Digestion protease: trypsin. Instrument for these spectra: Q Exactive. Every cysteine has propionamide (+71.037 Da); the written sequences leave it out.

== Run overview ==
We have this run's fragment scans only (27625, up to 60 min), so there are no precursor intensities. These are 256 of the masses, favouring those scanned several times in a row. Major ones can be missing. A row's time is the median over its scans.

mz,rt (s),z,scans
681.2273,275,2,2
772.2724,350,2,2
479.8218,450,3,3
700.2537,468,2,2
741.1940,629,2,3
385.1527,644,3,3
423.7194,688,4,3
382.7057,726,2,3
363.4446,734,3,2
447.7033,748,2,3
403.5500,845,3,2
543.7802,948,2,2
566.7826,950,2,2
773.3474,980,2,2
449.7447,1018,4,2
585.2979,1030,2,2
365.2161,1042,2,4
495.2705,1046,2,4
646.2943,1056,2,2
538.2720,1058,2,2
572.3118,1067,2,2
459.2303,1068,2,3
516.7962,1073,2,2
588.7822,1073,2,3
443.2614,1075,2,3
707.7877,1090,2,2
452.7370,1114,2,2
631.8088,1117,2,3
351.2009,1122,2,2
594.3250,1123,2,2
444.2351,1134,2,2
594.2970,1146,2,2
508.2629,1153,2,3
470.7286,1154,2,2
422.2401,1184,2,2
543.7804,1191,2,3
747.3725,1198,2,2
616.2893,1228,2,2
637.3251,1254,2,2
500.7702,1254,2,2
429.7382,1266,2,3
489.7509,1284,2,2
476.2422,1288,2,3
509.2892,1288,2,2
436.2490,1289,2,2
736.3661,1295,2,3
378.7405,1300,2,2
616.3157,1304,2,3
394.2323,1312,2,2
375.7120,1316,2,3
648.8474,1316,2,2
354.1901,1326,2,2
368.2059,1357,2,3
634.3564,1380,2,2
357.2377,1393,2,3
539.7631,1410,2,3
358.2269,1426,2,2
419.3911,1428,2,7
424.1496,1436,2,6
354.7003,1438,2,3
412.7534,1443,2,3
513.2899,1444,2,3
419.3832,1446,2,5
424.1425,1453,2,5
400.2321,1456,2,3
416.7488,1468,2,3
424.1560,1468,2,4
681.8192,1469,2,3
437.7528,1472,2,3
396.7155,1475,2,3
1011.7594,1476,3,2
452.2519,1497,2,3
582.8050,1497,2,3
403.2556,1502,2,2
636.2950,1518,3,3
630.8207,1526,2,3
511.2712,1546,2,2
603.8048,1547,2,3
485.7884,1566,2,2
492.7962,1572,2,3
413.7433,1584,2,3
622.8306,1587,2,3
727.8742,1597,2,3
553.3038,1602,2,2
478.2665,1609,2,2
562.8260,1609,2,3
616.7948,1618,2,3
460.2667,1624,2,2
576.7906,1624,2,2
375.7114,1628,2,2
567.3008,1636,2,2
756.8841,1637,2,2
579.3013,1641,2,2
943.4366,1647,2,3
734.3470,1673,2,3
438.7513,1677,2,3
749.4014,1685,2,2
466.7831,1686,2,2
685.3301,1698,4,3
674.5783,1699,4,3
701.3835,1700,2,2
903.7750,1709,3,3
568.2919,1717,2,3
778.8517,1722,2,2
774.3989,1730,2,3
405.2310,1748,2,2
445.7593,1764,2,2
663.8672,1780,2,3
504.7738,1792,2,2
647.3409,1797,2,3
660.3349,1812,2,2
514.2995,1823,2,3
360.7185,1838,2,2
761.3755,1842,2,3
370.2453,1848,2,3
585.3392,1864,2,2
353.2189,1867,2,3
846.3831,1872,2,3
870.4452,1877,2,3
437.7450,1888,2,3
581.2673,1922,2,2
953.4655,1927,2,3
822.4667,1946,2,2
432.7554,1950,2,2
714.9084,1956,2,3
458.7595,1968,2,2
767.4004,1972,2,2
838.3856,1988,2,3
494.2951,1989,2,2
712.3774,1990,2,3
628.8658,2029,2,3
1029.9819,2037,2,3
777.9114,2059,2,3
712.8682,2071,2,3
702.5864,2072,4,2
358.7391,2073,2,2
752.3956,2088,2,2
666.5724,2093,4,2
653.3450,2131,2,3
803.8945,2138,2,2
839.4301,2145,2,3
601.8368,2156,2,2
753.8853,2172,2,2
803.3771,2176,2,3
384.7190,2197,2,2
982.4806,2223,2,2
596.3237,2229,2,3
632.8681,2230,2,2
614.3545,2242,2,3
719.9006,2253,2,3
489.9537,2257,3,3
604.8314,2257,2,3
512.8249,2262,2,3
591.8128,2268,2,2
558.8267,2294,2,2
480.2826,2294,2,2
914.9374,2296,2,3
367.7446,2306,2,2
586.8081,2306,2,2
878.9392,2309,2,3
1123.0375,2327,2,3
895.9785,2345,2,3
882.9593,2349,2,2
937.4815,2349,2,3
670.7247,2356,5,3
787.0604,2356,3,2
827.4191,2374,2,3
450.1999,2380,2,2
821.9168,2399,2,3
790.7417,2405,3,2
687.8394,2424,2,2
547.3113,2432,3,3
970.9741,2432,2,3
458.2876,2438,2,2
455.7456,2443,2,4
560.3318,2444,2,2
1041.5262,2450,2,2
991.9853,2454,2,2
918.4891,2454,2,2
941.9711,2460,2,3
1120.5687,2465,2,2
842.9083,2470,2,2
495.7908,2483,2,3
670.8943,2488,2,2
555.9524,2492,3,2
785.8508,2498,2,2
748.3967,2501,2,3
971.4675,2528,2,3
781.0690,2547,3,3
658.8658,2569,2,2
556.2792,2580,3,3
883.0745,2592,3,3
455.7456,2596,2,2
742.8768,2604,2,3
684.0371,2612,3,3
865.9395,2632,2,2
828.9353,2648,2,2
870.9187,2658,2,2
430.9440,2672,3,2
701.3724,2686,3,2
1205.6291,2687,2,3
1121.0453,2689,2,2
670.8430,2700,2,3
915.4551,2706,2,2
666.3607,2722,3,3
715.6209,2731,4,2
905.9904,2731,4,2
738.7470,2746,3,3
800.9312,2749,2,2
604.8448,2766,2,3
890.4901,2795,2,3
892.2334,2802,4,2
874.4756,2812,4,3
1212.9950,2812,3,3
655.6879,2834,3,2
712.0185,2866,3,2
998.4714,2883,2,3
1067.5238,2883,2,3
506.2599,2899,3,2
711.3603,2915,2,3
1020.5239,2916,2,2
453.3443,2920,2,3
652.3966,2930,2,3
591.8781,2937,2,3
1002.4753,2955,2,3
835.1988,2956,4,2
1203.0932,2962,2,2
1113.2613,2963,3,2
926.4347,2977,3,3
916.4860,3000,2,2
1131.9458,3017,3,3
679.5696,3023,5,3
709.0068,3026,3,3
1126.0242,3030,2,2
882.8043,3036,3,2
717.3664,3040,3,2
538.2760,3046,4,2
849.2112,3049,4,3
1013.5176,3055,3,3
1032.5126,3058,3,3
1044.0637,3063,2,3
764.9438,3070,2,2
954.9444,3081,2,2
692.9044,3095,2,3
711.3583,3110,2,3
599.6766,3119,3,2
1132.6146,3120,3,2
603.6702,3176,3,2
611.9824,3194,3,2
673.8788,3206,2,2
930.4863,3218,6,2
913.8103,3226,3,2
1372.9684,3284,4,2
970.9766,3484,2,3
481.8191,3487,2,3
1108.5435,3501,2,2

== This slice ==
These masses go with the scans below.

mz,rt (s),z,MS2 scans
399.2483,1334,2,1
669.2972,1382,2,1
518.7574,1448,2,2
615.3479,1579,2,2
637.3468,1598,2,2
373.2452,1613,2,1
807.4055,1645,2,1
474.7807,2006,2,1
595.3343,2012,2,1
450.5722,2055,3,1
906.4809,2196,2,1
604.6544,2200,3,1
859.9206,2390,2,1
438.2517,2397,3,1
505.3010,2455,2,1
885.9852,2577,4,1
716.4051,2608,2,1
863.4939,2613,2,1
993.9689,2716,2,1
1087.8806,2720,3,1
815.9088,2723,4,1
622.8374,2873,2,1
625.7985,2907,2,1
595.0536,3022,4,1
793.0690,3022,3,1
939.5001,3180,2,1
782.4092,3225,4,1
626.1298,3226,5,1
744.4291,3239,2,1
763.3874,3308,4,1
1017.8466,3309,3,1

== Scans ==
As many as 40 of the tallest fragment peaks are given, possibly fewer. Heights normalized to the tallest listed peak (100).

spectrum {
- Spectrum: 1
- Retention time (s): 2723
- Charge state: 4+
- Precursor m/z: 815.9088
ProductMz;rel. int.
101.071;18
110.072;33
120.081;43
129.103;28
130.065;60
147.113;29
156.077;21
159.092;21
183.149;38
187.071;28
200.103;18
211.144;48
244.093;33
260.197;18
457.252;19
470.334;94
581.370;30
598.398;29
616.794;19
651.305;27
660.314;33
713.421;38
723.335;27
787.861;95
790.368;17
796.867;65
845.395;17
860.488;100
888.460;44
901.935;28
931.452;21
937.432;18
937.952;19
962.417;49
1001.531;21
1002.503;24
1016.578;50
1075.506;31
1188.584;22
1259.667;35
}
Annotation: 147.113 [y1] | 260.197 [y2] | 470.334 [y4] | 598.398 [y5] | 713.421 [y6] | 860.488 [y7] | 1016.578 [y9] | 1259.667 [y12] | 931.452 [b8] | 616.794 [b11++] | 660.314 [b12++] | 796.867 [b14++] | 845.395 [b15++] | 901.935 [b16++] | 129.103 [y1-H2O] | 581.370 [y5-NH3] | 651.305 [b12-H2O++] | 787.861 [b14-H2O++] | 183.149 [internal PL-CO] | 187.071 [internal GE] | 200.103 [internal AQ] | 211.144 [internal PL] | 244.093 [internal DQ] | 101.071 [Q immonium] | 110.072 [H immonium] | 120.081 [F immonium] | 159.092 [W immonium]
Best hit: AWNATHHIATESWSPLAQGGEGVFDQPLIK - 0.99

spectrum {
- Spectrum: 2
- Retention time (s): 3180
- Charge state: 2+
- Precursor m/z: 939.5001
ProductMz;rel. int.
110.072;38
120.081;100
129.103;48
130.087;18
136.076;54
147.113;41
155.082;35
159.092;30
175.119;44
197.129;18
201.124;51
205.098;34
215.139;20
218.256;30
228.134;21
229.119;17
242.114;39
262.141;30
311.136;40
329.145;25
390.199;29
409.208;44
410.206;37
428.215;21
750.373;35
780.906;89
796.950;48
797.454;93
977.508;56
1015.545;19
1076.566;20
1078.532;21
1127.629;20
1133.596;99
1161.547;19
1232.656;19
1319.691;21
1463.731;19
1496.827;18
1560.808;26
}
Annotation: 147.113 [y1] | 262.141 [y2] | 409.208 [y3] | 750.373 [y6] | 977.508 [y8] | 1076.566 [y9] | 1133.596 [y10] | 1232.656 [y11] | 1319.691 [y12] | 1463.731 [y14] | 1560.808 [y15] | 780.906 [y15++] | 205.098 [b2] | 129.103 [y1-H2O] | 130.087 [y1-NH3] | 155.082 [internal PG] | 228.134 [internal NI] | 242.114 [internal PGS] | 329.145 [internal PGSS] | 428.215 [internal PGSSV] | 120.081 [F immonium]
Best hit: FGLPGSSVGVNINNLFDK - 0.90

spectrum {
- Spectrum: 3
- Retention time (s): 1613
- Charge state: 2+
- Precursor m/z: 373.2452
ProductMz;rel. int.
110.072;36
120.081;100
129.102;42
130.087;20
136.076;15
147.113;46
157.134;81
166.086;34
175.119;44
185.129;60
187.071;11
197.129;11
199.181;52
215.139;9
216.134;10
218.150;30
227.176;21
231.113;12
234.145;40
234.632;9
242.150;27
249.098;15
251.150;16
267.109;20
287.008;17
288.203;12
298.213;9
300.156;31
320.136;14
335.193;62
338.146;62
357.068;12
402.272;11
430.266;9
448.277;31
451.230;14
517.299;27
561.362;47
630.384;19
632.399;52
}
Annotation: 147.113 [y1] | 234.145 [y2] | 335.193 [y3] | 448.277 [y4] | 561.362 [y5] | 632.399 [y6] | 185.129 [b2] | 298.213 [b3] | 129.102 [y1-H2O] | 130.087 [y1-NH3] | 216.134 [y2-H2O] | 430.266 [y4-H2O] | 157.134 [a2]
Best hit: LALLTSK - 0.98

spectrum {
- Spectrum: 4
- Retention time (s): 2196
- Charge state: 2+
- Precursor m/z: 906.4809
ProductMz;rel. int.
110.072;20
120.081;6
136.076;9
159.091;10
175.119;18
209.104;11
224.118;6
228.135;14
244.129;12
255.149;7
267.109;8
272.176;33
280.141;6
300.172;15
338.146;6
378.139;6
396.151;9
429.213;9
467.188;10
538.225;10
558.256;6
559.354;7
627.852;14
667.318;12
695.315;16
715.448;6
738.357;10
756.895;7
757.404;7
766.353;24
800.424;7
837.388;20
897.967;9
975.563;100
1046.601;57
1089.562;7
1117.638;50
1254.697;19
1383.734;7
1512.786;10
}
Annotation: 175.119 [y1] | 559.354 [y5] | 715.448 [y7] | 975.563 [y9] | 1046.601 [y10] | 1117.638 [y11] | 1254.697 [y12] | 627.852 [y12++] | 1383.734 [y13] | 1512.786 [y14] | 756.895 [y14++] | 300.172 [b2] | 429.213 [b3] | 558.256 [b4] | 695.315 [b5] | 766.353 [b6] | 837.388 [b7] | 272.176 [a2] | 667.318 [a5] | 738.357 [a6] | 897.967 [prec-NH3++] | 209.104 [internal HA] | 228.135 [internal GVA] | 267.109 [internal EH] | 280.141 [internal HAA] | 338.146 [internal EHA] | 378.139 [internal EEH-H2O] | 396.151 [internal EEH] | 467.188 [internal EEHA] | 110.072 [H immonium] | 136.076 [Y immonium] | 159.091 [W immonium]
Best hit: WIEEHAAPYGVALTVR - 0.99

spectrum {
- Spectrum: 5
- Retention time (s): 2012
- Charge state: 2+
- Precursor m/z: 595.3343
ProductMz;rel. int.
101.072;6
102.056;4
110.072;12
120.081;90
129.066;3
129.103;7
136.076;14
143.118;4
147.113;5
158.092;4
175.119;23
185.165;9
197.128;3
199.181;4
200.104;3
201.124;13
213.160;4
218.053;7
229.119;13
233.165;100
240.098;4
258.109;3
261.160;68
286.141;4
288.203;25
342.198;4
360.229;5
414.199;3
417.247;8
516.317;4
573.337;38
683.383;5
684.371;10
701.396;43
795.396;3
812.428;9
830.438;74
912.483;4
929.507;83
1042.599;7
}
Annotation: 175.119 [y1] | 288.203 [y2] | 417.247 [y3] | 516.317 [y4] | 573.337 [y5] | 701.396 [y6] | 830.438 [y7] | 929.507 [y8] | 1042.599 [y9] | 261.160 [b2] | 360.229 [b3] | 158.092 [y1-NH3] | 683.383 [y6-H2O] | 684.371 [y6-NH3] | 342.198 [y6-H2O++] | 812.428 [y7-H2O] | 912.483 [y8-NH3] | 233.165 [a2] | 185.165 [internal LV-CO] | 201.124 [internal VE-CO] | 213.160 [internal LV] | 229.119 [internal VE] | 240.098 [internal EQ-H2O] | 258.109 [internal EQ] | 286.141 [internal GVE] | 414.199 [internal VEQG] | 101.072 [Q immonium] | 102.056 [E immonium] | 120.081 [F immonium]
Best hit: FLVEQGVEIR - 0.99

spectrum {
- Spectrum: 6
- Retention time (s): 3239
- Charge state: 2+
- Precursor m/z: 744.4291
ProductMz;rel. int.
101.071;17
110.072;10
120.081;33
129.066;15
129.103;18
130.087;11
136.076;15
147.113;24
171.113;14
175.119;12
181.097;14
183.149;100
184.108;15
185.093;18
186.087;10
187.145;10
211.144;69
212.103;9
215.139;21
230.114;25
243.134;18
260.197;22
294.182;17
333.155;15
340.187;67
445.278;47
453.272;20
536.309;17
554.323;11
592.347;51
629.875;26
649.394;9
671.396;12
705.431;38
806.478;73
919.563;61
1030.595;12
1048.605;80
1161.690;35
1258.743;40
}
Annotation: 147.113 [y1] | 260.197 [y2] | 445.278 [y4] | 592.347 [y5] | 705.431 [y6] | 806.478 [y7] | 919.563 [y8] | 1048.605 [y9] | 1161.690 [y10] | 1258.743 [y11] | 629.875 [y11++] | 129.066 [b2] | 230.114 [b3] | 129.103 [y1-H2O] | 130.087 [y1-NH3] | 1030.595 [y9-H2O] | 671.396 [y12-H2O++] | 212.103 [b3-H2O] | 101.071 [a2] | 183.149 [internal PL-CO] | 186.087 [internal GQ] | 187.145 [internal LT-CO] | 211.144 [internal PL] | 215.139 [internal LT] | 243.134 [internal LE] | 333.155 [internal FGQ] | 340.187 [internal PLE] | 453.272 [internal PLEL] | 554.323 [internal PLELT] | 120.081 [F immonium]
Best hit: GATPLELTLFGQLK - 0.99

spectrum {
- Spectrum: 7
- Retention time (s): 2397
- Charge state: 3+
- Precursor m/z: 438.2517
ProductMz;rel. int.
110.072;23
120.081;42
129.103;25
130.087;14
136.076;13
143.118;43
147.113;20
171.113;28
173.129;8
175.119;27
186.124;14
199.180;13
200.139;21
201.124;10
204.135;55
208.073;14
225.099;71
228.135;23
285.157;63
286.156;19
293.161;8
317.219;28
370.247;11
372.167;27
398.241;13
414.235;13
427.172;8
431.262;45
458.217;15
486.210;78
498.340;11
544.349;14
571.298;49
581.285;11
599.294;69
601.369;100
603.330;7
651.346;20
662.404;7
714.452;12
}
Annotation: 147.113 [y1] | 204.135 [y2] | 317.219 [y3] | 431.262 [y4] | 544.349 [y5] | 601.369 [y6] | 714.452 [y7] | 225.099 [b2] | 372.167 [b3] | 486.210 [b5] | 599.294 [b6] | 129.103 [y1-H2O] | 130.087 [y1-NH3] | 186.124 [y2-H2O] | 414.235 [y4-NH3] | 581.285 [b6-H2O] | 458.217 [a5] | 571.298 [a6] | 143.118 [internal GI-CO] | 171.113 [internal GI] | 200.139 [internal IN-CO] | 228.135 [internal IN] | 285.157 [internal GIN] | 398.241 [internal LGIN] | 110.072 [H immonium] | 120.081 [F immonium]
Best hit: SHFGGILGINIGK - 0.99

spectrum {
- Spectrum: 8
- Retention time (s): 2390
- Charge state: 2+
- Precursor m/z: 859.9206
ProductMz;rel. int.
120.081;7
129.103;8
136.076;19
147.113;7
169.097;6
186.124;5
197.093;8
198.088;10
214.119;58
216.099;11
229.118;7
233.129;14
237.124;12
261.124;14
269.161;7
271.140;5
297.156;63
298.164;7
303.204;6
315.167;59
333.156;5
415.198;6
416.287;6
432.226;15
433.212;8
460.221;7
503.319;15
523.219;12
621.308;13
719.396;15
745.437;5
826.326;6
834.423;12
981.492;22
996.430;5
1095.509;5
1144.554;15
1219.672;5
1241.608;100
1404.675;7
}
Annotation: 147.113 [y1] | 303.204 [y3] | 416.287 [y4] | 503.319 [y5] | 719.396 [y7] | 834.423 [y8] | 981.492 [y9] | 1144.554 [y10] | 1241.608 [y11] | 621.308 [y11++] | 1404.675 [y12] | 214.119 [b2] | 315.167 [b3] | 129.103 [y1-H2O] | 197.093 [b2-NH3] | 297.156 [b3-H2O] | 460.221 [b4-H2O] | 186.124 [a2] | 198.088 [internal NT-H2O] | 216.099 [internal NT] | 233.129 [internal YP-CO] | 261.124 [internal YP] | 523.219 [internal PYFD] | 120.081 [F immonium] | 136.076 [Y immonium]
Best hit: VNTYPYFDSESLGVK - 0.99

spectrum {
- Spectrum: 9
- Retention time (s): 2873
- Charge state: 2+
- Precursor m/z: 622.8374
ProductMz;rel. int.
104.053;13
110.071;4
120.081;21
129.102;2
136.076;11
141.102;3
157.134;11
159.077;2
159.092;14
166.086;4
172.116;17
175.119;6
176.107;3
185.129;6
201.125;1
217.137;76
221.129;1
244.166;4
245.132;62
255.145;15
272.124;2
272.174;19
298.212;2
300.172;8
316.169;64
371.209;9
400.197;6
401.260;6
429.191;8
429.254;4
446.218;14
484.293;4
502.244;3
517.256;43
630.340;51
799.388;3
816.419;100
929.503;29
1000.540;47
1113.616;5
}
Annotation: 175.119 [y1] | 272.174 [y2] | 446.218 [y3] | 517.256 [y4] | 630.340 [y5] | 816.419 [y6] | 929.503 [y7] | 1000.540 [y8] | 1113.616 [y9] | 245.132 [b2] | 316.169 [b3] | 429.254 [b4] | 255.145 [y2-NH3] | 429.191 [y3-NH3] | 799.388 [y6-NH3] | 400.197 [y6-NH3++] | 217.137 [a2] | 401.260 [a4] | 157.134 [internal LA-CO] | 185.129 [internal LA] | 298.212 [internal LAI] | 300.172 [internal IW] | 371.209 [internal AIW] | 484.293 [internal LAIW] | 104.053 [M immonium] | 159.092 [W immonium]
Best hit: MLAIWLACPR - 0.99

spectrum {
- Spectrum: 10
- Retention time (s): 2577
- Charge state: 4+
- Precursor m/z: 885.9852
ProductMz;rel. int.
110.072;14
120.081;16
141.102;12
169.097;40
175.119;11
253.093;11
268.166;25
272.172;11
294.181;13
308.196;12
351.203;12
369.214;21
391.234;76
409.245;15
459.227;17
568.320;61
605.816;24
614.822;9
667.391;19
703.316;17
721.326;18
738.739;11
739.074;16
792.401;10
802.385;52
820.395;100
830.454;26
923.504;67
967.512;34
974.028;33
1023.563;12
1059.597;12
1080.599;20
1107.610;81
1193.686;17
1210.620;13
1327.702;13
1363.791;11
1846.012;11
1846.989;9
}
Annotation: 175.119 [y1] | 272.172 [y2] | 568.320 [y5] | 667.391 [y6] | 830.454 [y7] | 967.512 [y8] | 1080.599 [y9] | 1193.686 [y10] | 1363.791 [y12] | 1846.012 [y16] | 923.504 [y16++] | 974.028 [y17++] | 1023.563 [y18++] | 1107.610 [y20++] | 738.739 [y20+++] | 721.326 [b7] | 820.395 [b8] | 459.227 [b9++] | 614.822 [b12++] | 1327.702 [b13] | 703.316 [b7-H2O] | 802.385 [b8-H2O] | 1210.620 [b12-H2O] | 605.816 [b12-H2O++] | 792.401 [a8] | 141.102 [internal PA-CO] | 169.097 [internal PA] | 253.093 [internal HD] | 268.166 [internal VPA] | 294.181 [internal VPP] | 308.196 [internal PPI] | 369.214 [internal TVPA] | 409.245 [internal PPIT] | 110.072 [H immonium] | 739.074 [y20+++ iso1]
Best hit: VPNHDASVPPITVPAVTPEQQGIIIHYVPAQPR - 0.99

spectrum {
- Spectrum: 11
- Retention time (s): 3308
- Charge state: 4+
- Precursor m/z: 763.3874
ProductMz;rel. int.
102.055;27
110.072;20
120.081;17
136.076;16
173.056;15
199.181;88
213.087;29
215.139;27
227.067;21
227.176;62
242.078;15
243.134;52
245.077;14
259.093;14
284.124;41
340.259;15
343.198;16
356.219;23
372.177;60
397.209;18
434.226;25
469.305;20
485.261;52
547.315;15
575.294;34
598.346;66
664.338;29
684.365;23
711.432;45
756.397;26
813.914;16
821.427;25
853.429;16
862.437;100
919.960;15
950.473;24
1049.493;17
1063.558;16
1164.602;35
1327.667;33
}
Annotation: 434.226 [y4] | 547.315 [y5] | 684.365 [y6] | 821.427 [y7] | 950.473 [y8] | 1063.558 [y9] | 1164.602 [y10] | 664.338 [y11++] | 756.397 [y13++] | 813.914 [y14++] | 862.437 [y15++] | 575.294 [y15+++] | 919.960 [y16++] | 1049.493 [y19++] | 227.176 [b2] | 340.259 [b3] | 469.305 [b4] | 598.346 [b5] | 711.432 [b6] | 1327.667 [b12] | 853.429 [y15-H2O++] | 199.181 [a2] | 173.056 [internal DG] | 213.087 [internal DP] | 215.139 [internal TI] | 227.067 [internal ED-H2O] | 243.134 [internal IE] | 245.077 [internal ED] | 259.093 [internal EE] | 284.124 [internal PDA] | 356.219 [internal IIE] | 372.177 [internal IEE] | 397.209 [internal PDAL] | 485.261 [internal IIEE] | 102.055 [E immonium] | 110.072 [H immonium] | 136.076 [Y immonium]
Best hit: LIIEELLEDGSDPDALYTIEHHLSAEK - 0.99

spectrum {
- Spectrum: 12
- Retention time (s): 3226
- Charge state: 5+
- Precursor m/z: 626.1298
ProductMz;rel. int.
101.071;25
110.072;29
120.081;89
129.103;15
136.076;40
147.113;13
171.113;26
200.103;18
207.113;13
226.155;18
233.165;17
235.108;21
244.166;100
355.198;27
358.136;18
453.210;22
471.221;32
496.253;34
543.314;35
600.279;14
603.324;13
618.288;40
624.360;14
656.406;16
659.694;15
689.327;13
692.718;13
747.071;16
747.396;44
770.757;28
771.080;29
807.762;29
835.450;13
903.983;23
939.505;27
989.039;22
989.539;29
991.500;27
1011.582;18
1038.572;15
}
Annotation: 147.113 [y1] | 244.166 [y2] | 543.314 [y5] | 1011.582 [y9] | 624.360 [y11++] | 835.450 [y15++] | 903.983 [y16++] | 939.505 [y17++] | 989.039 [y18++] | 659.694 [y18+++] | 1038.572 [y19++] | 692.718 [y19+++] | 747.071 [y20+++] | 770.757 [y21+++] | 171.113 [b2] | 471.221 [b6] | 618.288 [b7] | 689.327 [b8] | 129.103 [y1-H2O] | 226.155 [y2-H2O] | 355.198 [y3-H2O] | 453.210 [b6-H2O] | 600.279 [b7-H2O] | 200.103 [internal AQ] | 207.113 [internal AY-CO] | 235.108 [internal AY] | 101.071 [Q immonium] | 110.072 [H immonium] | 120.081 [F immonium] | 136.076 [Y immonium] | 989.539 [y18++ iso1]
Best hit: LGAGGDFAQAYVVAHEVGHHVQNLLGIEPK - 0.99

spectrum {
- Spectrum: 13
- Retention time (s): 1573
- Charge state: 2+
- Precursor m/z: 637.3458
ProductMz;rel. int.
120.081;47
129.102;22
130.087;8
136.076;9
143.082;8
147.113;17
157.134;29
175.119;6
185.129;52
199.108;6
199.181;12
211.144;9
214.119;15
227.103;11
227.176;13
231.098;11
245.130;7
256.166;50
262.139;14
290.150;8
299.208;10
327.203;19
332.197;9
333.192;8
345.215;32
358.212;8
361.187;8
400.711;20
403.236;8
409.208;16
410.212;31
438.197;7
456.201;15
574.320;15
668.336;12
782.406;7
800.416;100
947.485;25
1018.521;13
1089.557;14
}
Annotation: 147.113 [y1] | 345.215 [y3] | 574.320 [y5] | 800.416 [y7] | 400.711 [y7++] | 947.485 [y8] | 1018.521 [y9] | 1089.557 [y10] | 185.129 [b2] | 256.166 [b3] | 327.203 [b4] | 129.102 [y1-H2O] | 130.087 [y1-NH3] | 782.406 [y7-H2O] | 157.134 [a2] | 299.208 [a4] | 143.082 [internal AA] | 199.108 [internal PT] | 214.119 [internal AAA] | 227.103 [internal PE] | 231.098 [internal ET] | 245.130 [internal FP] | 290.150 [internal AAF] | 361.187 [internal AAAF] | 120.081 [F immonium]
Best hit: LAAAFPETQPTK - 0.99

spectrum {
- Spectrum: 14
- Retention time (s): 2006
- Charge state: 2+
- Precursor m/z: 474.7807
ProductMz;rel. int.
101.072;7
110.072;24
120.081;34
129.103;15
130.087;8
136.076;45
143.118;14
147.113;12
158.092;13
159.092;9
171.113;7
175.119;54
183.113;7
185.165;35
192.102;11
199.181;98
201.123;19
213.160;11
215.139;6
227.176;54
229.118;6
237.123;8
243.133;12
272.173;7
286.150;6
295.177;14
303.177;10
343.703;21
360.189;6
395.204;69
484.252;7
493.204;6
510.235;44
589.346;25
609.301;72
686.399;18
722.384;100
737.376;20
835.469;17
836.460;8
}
Annotation: 175.119 [y1] | 395.204 [y3] | 510.235 [y4] | 609.301 [y5] | 722.384 [y6] | 835.469 [y7] | 227.176 [b2] | 158.092 [y1-NH3] | 493.204 [y4-NH3] | 199.181 [a2] | 185.165 [internal IV-CO] | 213.160 [internal IV] | 136.076 [Y immonium]
Best hit: LLIVDGYR - 0.99

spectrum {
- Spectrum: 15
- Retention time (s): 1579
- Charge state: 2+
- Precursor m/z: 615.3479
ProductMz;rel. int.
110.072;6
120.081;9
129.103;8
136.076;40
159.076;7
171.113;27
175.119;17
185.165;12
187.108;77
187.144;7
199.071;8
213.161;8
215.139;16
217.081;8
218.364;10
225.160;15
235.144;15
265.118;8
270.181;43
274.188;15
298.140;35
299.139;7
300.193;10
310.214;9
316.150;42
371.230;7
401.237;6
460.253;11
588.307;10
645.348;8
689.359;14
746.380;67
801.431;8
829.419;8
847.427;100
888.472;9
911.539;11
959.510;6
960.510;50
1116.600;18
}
Annotation: 175.119 [y1] | 689.359 [y6] | 746.380 [y7] | 847.427 [y8] | 960.510 [y9] | 1116.600 [y11] | 171.113 [b2] | 270.181 [b3] | 829.419 [y8-H2O] | 159.076 [internal TG] | 185.165 [internal VL-CO] | 187.144 [internal LT-CO] | 213.161 [internal VL] | 215.139 [internal LT] | 371.230 [internal GVLT]
Best hit: IGVLTGSQGEIR - 0.99

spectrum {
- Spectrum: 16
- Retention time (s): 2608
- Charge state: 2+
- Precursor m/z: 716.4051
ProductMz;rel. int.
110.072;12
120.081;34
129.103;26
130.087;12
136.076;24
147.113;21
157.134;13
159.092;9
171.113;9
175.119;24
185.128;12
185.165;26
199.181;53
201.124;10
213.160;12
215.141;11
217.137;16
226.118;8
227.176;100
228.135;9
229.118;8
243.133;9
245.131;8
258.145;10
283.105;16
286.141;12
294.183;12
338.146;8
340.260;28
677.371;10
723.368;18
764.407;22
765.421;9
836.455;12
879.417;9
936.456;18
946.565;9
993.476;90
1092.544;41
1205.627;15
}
Annotation: 175.119 [y1] | 677.371 [y7] | 764.407 [y8] | 936.456 [y10] | 993.476 [y11] | 1092.544 [y12] | 1205.627 [y13] | 227.176 [b2] | 340.260 [b3] | 199.181 [a2] | 157.134 [internal AI-CO] | 185.128 [internal AI] | 185.165 [internal LV-CO] | 213.160 [internal LV] | 120.081 [F immonium]
Best hit: LLLVGGDSGFGGAIR - 0.99

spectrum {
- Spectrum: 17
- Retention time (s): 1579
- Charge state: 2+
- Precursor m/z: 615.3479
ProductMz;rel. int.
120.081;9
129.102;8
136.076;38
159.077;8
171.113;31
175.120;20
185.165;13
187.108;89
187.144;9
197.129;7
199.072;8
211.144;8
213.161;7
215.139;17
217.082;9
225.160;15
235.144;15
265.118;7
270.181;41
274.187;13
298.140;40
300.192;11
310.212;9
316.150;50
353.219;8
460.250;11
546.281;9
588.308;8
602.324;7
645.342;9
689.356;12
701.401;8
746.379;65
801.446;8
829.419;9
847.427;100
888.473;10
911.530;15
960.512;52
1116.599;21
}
The same precursor as scan 15 and at about the same time. Recurring here: scan 15's b2, b3, y1, y6, y7, y8, y9 and y11.
Annotation: 175.120 [y1] | 602.324 [y5] | 689.356 [y6] | 746.379 [y7] | 847.427 [y8] | 960.512 [y9] | 1116.599 [y11] | 171.113 [b2] | 270.181 [b3] | 829.419 [y8-H2O] | 159.077 [internal TG] | 185.165 [internal VL-CO] | 187.144 [internal LT-CO] | 197.129 [internal LT-H2O] | 213.161 [internal VL] | 215.139 [internal LT]
Best hit: IGVLTGSQGEIR - 0.99

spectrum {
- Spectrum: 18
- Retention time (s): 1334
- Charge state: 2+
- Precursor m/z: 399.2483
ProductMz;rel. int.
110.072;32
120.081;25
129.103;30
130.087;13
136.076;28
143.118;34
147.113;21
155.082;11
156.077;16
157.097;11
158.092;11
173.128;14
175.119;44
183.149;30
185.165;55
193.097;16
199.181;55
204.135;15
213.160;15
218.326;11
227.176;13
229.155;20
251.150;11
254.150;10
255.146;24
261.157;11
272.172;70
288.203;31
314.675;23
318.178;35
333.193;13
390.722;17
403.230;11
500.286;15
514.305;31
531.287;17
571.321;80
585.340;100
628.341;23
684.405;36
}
Annotation: 175.119 [y1] | 272.172 [y2] | 571.321 [y5] | 684.405 [y6] | 227.176 [b2] | 158.092 [y1-NH3] | 255.146 [y2-NH3] | 199.181 [a2]
Best hit: LIGEIPR - 0.65 / IVAIEPR - 0.20
The fragments do not clearly separate these candidates.

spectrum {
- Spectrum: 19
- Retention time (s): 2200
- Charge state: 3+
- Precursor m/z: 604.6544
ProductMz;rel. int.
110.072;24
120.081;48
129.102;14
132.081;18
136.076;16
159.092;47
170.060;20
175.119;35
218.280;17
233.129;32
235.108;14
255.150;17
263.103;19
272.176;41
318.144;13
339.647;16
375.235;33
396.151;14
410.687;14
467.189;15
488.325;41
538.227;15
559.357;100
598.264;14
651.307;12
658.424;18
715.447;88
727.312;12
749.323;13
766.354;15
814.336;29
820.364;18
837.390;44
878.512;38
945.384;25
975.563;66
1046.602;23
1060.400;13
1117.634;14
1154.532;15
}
Same neutral mass as scan 4, at another charge and at about the same time. Shared peaks include that scan's b6, b7, y1, y5, y7, y9, y10 and y11.
Annotation: 175.119 [y1] | 375.235 [y3] | 488.325 [y4] | 559.357 [y5] | 658.424 [y6] | 715.447 [y7] | 878.512 [y8] | 975.563 [y9] | 1046.602 [y10] | 1117.634 [y11] | 766.354 [b6] | 837.390 [b7] | 1154.532 [b10] | 272.176 [a2] | 318.144 [internal PYG] | 396.151 [internal EEH] | 467.189 [internal EEHA] | 110.072 [H immonium] | 136.076 [Y immonium] | 159.092 [W immonium]
Best hit: WIEEHAAPYGVALTVR - 0.99

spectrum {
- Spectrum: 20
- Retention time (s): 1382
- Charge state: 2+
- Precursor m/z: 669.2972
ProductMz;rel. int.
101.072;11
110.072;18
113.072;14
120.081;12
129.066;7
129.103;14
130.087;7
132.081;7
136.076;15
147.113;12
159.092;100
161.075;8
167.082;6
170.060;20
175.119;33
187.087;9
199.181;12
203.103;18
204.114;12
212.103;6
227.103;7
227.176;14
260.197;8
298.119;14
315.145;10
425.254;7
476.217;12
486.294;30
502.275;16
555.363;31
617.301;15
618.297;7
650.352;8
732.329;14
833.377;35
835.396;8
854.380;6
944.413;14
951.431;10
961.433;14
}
Annotation: 175.119 [y1] | 502.275 [y4] | 617.301 [y5] | 732.329 [y6] | 833.377 [y7] | 961.433 [y8] | 944.413 [y8-NH3] | 161.075 [a2] | 315.145 [internal WQ] | 101.072 [Q immonium] | 159.092 [W immonium]
Best hit: GMWQTDDAQQR selected as M+2 - 0.99

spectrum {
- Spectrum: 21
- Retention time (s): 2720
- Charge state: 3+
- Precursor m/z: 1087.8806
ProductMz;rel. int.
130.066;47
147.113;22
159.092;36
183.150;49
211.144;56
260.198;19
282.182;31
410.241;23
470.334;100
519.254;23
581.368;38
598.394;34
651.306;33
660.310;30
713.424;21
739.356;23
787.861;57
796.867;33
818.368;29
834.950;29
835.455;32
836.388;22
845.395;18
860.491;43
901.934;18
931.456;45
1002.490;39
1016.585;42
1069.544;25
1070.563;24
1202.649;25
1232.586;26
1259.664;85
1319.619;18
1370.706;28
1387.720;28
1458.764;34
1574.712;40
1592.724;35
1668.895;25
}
Annotation: 147.113 [y1] | 260.198 [y2] | 470.334 [y4] | 598.394 [y5] | 713.424 [y6] | 860.491 [y7] | 1016.585 [y9] | 1202.649 [y11] | 1259.664 [y12] | 1387.720 [y13] | 1458.764 [y14] | 1668.895 [y16] | 834.950 [y16++] | 818.368 [b7] | 931.456 [b8] | 1002.490 [b9] | 1232.586 [b11] | 1319.619 [b12] | 660.310 [b12++] | 1592.724 [b14] | 796.867 [b14++] | 845.395 [b15++] | 901.934 [b16++] | 581.368 [y5-NH3] | 1370.706 [y13-NH3] | 651.306 [b12-H2O++] | 1574.712 [b14-H2O] | 787.861 [b14-H2O++] | 836.388 [b15-H2O++] | 183.150 [internal PL-CO] | 211.144 [internal PL] | 282.182 [internal PLA] | 410.241 [internal PLAQ] | 159.092 [W immonium] | 835.455 [y16++ iso1]
Best hit: AWNATHHIATESWSPLAQGGEGVFDQPLIK selected as M+1 - 0.99

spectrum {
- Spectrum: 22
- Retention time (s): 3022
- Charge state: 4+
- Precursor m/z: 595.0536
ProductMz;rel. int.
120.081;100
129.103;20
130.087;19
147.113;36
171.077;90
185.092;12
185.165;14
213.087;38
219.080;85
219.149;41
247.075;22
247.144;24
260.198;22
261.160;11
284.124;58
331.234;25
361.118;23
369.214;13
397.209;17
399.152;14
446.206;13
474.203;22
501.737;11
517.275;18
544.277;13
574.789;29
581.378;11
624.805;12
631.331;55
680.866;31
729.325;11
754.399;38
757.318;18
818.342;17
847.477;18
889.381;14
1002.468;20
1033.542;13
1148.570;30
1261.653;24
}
Annotation: 147.113 [y1] | 260.198 [y2] | 331.234 [y3] | 581.378 [y5] | 847.477 [y7] | 1033.542 [y9] | 517.275 [y9++] | 1148.570 [y10] | 574.789 [y10++] | 1261.653 [y11] | 631.331 [y11++] | 680.866 [y12++] | 754.399 [y13++] | 247.075 [b2] | 361.118 [b4] | 474.203 [b5] | 757.318 [b8] | 129.103 [y1-H2O] | 130.087 [y1-NH3] | 219.080 [a2] | 446.206 [a5] | 729.325 [a8] | 185.092 [internal PD-CO] | 213.087 [internal PD] | 219.149 [internal FV-CO] | 247.144 [internal FV] | 261.160 [internal LF] | 284.124 [internal PDA] | 397.209 [internal LPDA] | 544.277 [internal PDALF] | 120.081 [F immonium]
Best hit: DMGGLPDALFVIDADHEHIAIK - 0.99

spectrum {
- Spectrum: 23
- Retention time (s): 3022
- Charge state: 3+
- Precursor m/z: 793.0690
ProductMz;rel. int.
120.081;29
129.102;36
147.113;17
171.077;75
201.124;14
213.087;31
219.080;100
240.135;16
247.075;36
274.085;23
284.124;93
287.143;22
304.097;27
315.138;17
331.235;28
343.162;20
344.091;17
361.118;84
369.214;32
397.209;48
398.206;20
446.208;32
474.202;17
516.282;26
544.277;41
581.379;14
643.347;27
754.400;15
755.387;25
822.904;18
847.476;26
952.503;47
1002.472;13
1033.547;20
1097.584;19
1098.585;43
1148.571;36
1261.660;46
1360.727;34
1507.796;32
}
Same neutral mass as scan 22, at another charge and at about the same time. Shared peaks include that scan's y1, y3, y5, y7, y9, y10, y11 and y13++.
Annotation: 147.113 [y1] | 331.235 [y3] | 581.379 [y5] | 847.476 [y7] | 1033.547 [y9] | 1148.571 [y10] | 1261.660 [y11] | 1360.727 [y12] | 1507.796 [y13] | 754.400 [y13++] | 952.503 [y17++] | 247.075 [b2] | 304.097 [b3] | 361.118 [b4] | 474.202 [b5] | 129.102 [y1-H2O] | 219.080 [a2] | 446.208 [a5] | 213.087 [internal PD] | 284.124 [internal PDA] | 397.209 [internal LPDA] | 544.277 [internal PDALF] | 643.347 [internal PDALFV] | 120.081 [F immonium]
Best hit: DMGGLPDALFVIDADHEHIAIK - 0.99

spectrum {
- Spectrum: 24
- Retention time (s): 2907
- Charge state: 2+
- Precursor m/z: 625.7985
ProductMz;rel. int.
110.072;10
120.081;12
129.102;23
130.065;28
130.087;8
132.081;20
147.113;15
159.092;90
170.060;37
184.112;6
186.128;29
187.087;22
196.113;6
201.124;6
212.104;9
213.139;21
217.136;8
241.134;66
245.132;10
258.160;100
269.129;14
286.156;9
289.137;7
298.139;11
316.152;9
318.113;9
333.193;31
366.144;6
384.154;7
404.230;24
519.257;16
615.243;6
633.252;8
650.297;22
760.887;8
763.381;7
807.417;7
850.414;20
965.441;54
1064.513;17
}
Annotation: 147.113 [y1] | 333.193 [y2] | 404.230 [y3] | 519.257 [y4] | 650.297 [y5] | 763.381 [y6] | 850.414 [y7] | 965.441 [y8] | 1064.513 [y9] | 286.156 [b2] | 129.102 [y1-H2O] | 130.087 [y1-NH3] | 258.160 [a2] | 201.124 [internal SI] | 217.136 [internal IM-CO] | 245.132 [internal IM] | 298.139 [internal DSI-H2O] | 316.152 [internal DSI] | 318.113 [internal MDA] | 159.092 [W immonium]
Best hit: WVDSIMDAWK - 0.99

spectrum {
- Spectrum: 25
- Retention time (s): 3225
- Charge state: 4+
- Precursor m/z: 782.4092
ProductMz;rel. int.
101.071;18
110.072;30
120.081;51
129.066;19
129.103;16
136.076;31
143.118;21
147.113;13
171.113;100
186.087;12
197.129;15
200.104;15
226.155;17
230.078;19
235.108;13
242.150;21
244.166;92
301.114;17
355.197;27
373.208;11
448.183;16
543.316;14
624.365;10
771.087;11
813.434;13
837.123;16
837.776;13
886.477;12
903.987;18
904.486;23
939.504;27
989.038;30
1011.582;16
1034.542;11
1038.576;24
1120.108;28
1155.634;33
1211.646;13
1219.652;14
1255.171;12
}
The same neutral mass as scan 12, in a different charge state and at about the same time. Shared peaks include scan 12's y2, y5, y9, y11++, y16++, y17++, y18++ and y19++.
Annotation: 147.113 [y1] | 244.166 [y2] | 373.208 [y3] | 543.316 [y5] | 1011.582 [y9] | 624.365 [y11++] | 903.987 [y16++] | 939.504 [y17++] | 989.038 [y18++] | 1038.576 [y19++] | 1120.108 [y20++] | 1155.634 [y21++] | 1219.652 [y22++] | 813.434 [y22+++] | 1255.171 [y23++] | 837.123 [y23+++] | 171.113 [b2] | 242.150 [b3] | 129.103 [y1-H2O] | 226.155 [y2-H2O] | 355.197 [y3-H2O] | 143.118 [a2] | 129.066 [internal GA] | 186.087 [internal GAG] | 200.104 [internal AQ] | 230.078 [internal GGD] | 235.108 [internal AY] | 301.114 [internal AGGD] | 101.071 [Q immonium] | 110.072 [H immonium] | 120.081 [F immonium] | 136.076 [Y immonium] | 904.486 [y16++ iso1]
Best hit: LGAGGDFAQAYVVAHEVGHHVQNLLGIEPK - 0.99

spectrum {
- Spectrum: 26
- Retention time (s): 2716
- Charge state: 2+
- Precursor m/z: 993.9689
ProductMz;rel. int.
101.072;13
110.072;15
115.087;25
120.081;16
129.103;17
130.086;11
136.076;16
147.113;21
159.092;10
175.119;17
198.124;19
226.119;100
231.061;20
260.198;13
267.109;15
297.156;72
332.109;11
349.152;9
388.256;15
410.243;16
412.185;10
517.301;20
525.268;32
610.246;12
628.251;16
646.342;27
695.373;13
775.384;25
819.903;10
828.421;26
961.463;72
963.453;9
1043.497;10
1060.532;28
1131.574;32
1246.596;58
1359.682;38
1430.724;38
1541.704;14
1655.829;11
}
Annotation: 147.113 [y1] | 260.198 [y2] | 388.256 [y3] | 517.301 [y4] | 646.342 [y5] | 775.384 [y6] | 961.463 [y7] | 1060.532 [y8] | 1131.574 [y9] | 1246.596 [y10] | 1359.682 [y11] | 1430.724 [y12] | 1655.829 [y14] | 828.421 [y14++] | 231.061 [b2] | 332.109 [b3] | 129.103 [y1-H2O] | 130.086 [y1-NH3] | 1043.497 [y8-NH3] | 819.903 [y14-NH3++] | 610.246 [b6-H2O] | 198.124 [internal PQ-CO] | 226.119 [internal PQ] | 297.156 [internal PQA] | 410.243 [internal PQAL] | 525.268 [internal PQALD] | 101.072 [Q immonium] | 159.092 [W immonium]
Best hit: DDTPQALDAVWEEEQIK - 0.99

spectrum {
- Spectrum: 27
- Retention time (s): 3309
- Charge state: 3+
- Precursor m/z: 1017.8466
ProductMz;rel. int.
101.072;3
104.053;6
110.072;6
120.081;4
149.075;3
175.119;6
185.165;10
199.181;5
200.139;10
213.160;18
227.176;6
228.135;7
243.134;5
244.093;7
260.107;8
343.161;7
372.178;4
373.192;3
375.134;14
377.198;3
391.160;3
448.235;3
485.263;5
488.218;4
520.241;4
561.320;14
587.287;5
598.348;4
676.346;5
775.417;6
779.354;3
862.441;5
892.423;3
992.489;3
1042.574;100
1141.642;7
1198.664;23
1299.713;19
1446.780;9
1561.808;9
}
Annotation: 862.441 [y15++] | 227.176 [b2] | 598.348 [b5] | 199.181 [a2] | 110.072 [H immonium]
Best hit: LIIEELLEDGSDPDALYTIEHHLSAEK selected as M+1 - 0.55

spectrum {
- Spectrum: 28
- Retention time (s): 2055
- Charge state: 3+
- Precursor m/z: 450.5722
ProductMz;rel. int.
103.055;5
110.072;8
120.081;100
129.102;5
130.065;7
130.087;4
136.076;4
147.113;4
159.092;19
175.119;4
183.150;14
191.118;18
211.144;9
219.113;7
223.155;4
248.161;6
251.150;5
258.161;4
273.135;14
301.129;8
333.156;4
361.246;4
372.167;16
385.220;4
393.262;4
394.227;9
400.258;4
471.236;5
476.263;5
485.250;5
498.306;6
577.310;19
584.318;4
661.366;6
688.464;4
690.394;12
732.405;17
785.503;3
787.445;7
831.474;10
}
Annotation: 147.113 [y1] | 248.161 [y2] | 361.246 [y3] | 498.306 [y4] | 661.366 [y5] | 732.405 [y6] | 831.474 [y7] | 219.113 [b2] | 333.156 [b3] | 129.102 [y1-H2O] | 130.087 [y1-NH3] | 191.118 [a2] | 223.155 [internal HI-CO] | 251.150 [internal HI] | 273.135 [internal NW-CO] | 301.129 [internal NW] | 372.167 [internal ANW] | 471.236 [internal ANWV] | 485.250 [internal AYHI] | 110.072 [H immonium] | 120.081 [F immonium] | 136.076 [Y immonium] | 159.092 [W immonium]
Best hit: FANWVAYHITK - 0.99

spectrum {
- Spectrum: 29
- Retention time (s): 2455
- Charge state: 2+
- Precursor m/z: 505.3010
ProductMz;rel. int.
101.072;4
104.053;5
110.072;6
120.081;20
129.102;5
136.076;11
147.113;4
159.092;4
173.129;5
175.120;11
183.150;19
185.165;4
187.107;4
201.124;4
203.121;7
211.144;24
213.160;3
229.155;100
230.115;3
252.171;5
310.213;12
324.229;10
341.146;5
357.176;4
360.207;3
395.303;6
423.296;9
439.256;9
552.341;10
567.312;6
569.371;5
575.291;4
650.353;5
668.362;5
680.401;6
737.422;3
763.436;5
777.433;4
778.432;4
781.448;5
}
Annotation: 229.155 [y2] | 211.144 [b2] | 324.229 [b3] | 423.296 [b4] | 552.341 [b5] | 680.401 [b6] | 781.448 [b7] | 668.362 [y6-H2O] | 763.436 [b7-H2O] | 183.150 [a2] | 395.303 [a4] | 185.165 [internal IV-CO] | 213.160 [internal IV] | 230.115 [internal QT] | 310.213 [internal PIV] | 357.176 [internal VEQ] | 439.256 [internal PIVE] | 567.312 [internal PIVEQ] | 101.072 [Q immonium]
Best hit: LPIVEQTPL - 0.99

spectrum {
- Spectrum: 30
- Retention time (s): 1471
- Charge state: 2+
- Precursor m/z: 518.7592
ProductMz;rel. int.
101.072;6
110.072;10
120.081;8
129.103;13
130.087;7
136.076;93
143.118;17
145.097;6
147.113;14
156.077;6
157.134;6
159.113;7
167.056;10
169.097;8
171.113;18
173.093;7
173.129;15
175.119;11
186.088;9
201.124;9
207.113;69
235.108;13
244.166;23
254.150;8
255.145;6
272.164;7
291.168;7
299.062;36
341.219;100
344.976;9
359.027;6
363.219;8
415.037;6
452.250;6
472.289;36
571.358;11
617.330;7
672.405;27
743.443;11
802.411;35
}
Annotation: 147.113 [y1] | 244.166 [y2] | 341.219 [y3] | 617.330 [y5] | 802.411 [y7] | 235.108 [b2] | 129.103 [y1-H2O] | 130.087 [y1-NH3] | 452.250 [y4-H2O] | 207.113 [a2] | 186.088 [internal GQ] | 101.072 [Q immonium] | 120.081 [F immonium] | 136.076 [Y immonium]
Best hit: AYGQFEPPK - 0.99

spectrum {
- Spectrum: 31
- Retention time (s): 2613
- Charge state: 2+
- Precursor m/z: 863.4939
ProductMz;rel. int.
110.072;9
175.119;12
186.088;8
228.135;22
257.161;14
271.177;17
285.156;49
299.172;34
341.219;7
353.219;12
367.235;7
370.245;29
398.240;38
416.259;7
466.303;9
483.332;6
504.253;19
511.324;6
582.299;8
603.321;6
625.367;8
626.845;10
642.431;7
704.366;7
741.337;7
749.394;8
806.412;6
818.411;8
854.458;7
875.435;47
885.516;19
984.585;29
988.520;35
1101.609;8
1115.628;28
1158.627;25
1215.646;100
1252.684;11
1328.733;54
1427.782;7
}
Annotation: 175.119 [y1] | 504.253 [y6] | 603.321 [y7] | 704.366 [y8] | 818.411 [y9] | 875.435 [y10] | 988.520 [y11] | 1101.609 [y12] | 1158.627 [y13] | 1215.646 [y14] | 1328.733 [y15] | 228.135 [b3] | 299.172 [b4] | 398.240 [b5] | 511.324 [b6] | 625.367 [b8] | 271.177 [a4] | 370.245 [a5] | 483.332 [a6] | 186.088 [internal GGA] | 285.156 [internal LGN] | 341.219 [internal GAVI]
Best hit: IGGAVIGGLLGNTVGGGTGR - 0.90

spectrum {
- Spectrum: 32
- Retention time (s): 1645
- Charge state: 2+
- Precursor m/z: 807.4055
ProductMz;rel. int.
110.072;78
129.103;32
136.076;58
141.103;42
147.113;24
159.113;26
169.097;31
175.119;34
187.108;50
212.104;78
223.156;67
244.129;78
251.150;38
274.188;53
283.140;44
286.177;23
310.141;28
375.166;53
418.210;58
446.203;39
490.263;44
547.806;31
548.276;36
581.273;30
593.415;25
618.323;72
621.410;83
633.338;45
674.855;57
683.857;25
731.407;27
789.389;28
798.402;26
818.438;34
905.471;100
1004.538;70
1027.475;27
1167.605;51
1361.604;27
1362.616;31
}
Annotation: 147.113 [y1] | 490.263 [y4] | 618.323 [y6] | 731.407 [y7] | 818.438 [y8] | 905.471 [y9] | 1004.538 [y10] | 1167.605 [y11] | 169.097 [b2] | 283.140 [b3] | 446.203 [b4] | 129.103 [y1-H2O] | 141.103 [a2] | 418.210 [a4] | 375.166 [internal PNY] | 136.076 [Y immonium]
Best hit: APNYYVSSIGASQQK selected as M+1 - 0.99

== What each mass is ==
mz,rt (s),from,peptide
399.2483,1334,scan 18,LIGEIPR (uncertain)
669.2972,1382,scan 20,GMWQTDDAQQR selected as M+2
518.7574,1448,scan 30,AYGQFEPPK
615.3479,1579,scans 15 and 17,IGVLTGSQGEIR
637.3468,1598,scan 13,LAAAFPETQPTK
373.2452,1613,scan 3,LALLTSK
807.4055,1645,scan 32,APNYYVSSIGASQQK selected as M+1
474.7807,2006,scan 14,LLIVDGYR
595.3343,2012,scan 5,FLVEQGVEIR
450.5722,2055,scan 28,FANWVAYHITK
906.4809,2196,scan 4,WIEEHAAPYGVALTVR
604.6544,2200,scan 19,WIEEHAAPYGVALTVR
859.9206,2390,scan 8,VNTYPYFDSESLGVK
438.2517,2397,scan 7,SHFGGILGINIGK
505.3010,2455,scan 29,LPIVEQTPL
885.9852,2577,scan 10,VPNHDASVPPITVPAVTPEQQGIIIHYVPAQPR
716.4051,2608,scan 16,LLLVGGDSGFGGAIR
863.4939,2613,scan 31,IGGAVIGGLLGNTVGGGTGR
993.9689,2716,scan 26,DDTPQALDAVWEEEQIK
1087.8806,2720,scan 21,AWNATHHIATESWSPLAQGGEGVFDQPLIK selected as M+1
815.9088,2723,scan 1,AWNATHHIATESWSPLAQGGEGVFDQPLIK
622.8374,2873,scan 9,MLAIWLACPR
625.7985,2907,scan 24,WVDSIMDAWK
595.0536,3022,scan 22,DMGGLPDALFVIDADHEHIAIK
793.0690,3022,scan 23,DMGGLPDALFVIDADHEHIAIK
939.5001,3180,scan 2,FGLPGSSVGVNINNLFDK
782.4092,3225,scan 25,LGAGGDFAQAYVVAHEVGHHVQNLLGIEPK
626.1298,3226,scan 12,LGAGGDFAQAYVVAHEVGHHVQNLLGIEPK
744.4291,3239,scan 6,GATPLELTLFGQLK
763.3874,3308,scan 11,LIIEELLEDGSDPDALYTIEHHLSAEK
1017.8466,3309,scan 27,LIIEELLEDGSDPDALYTIEHHLSAEK selected as M+1 (uncertain)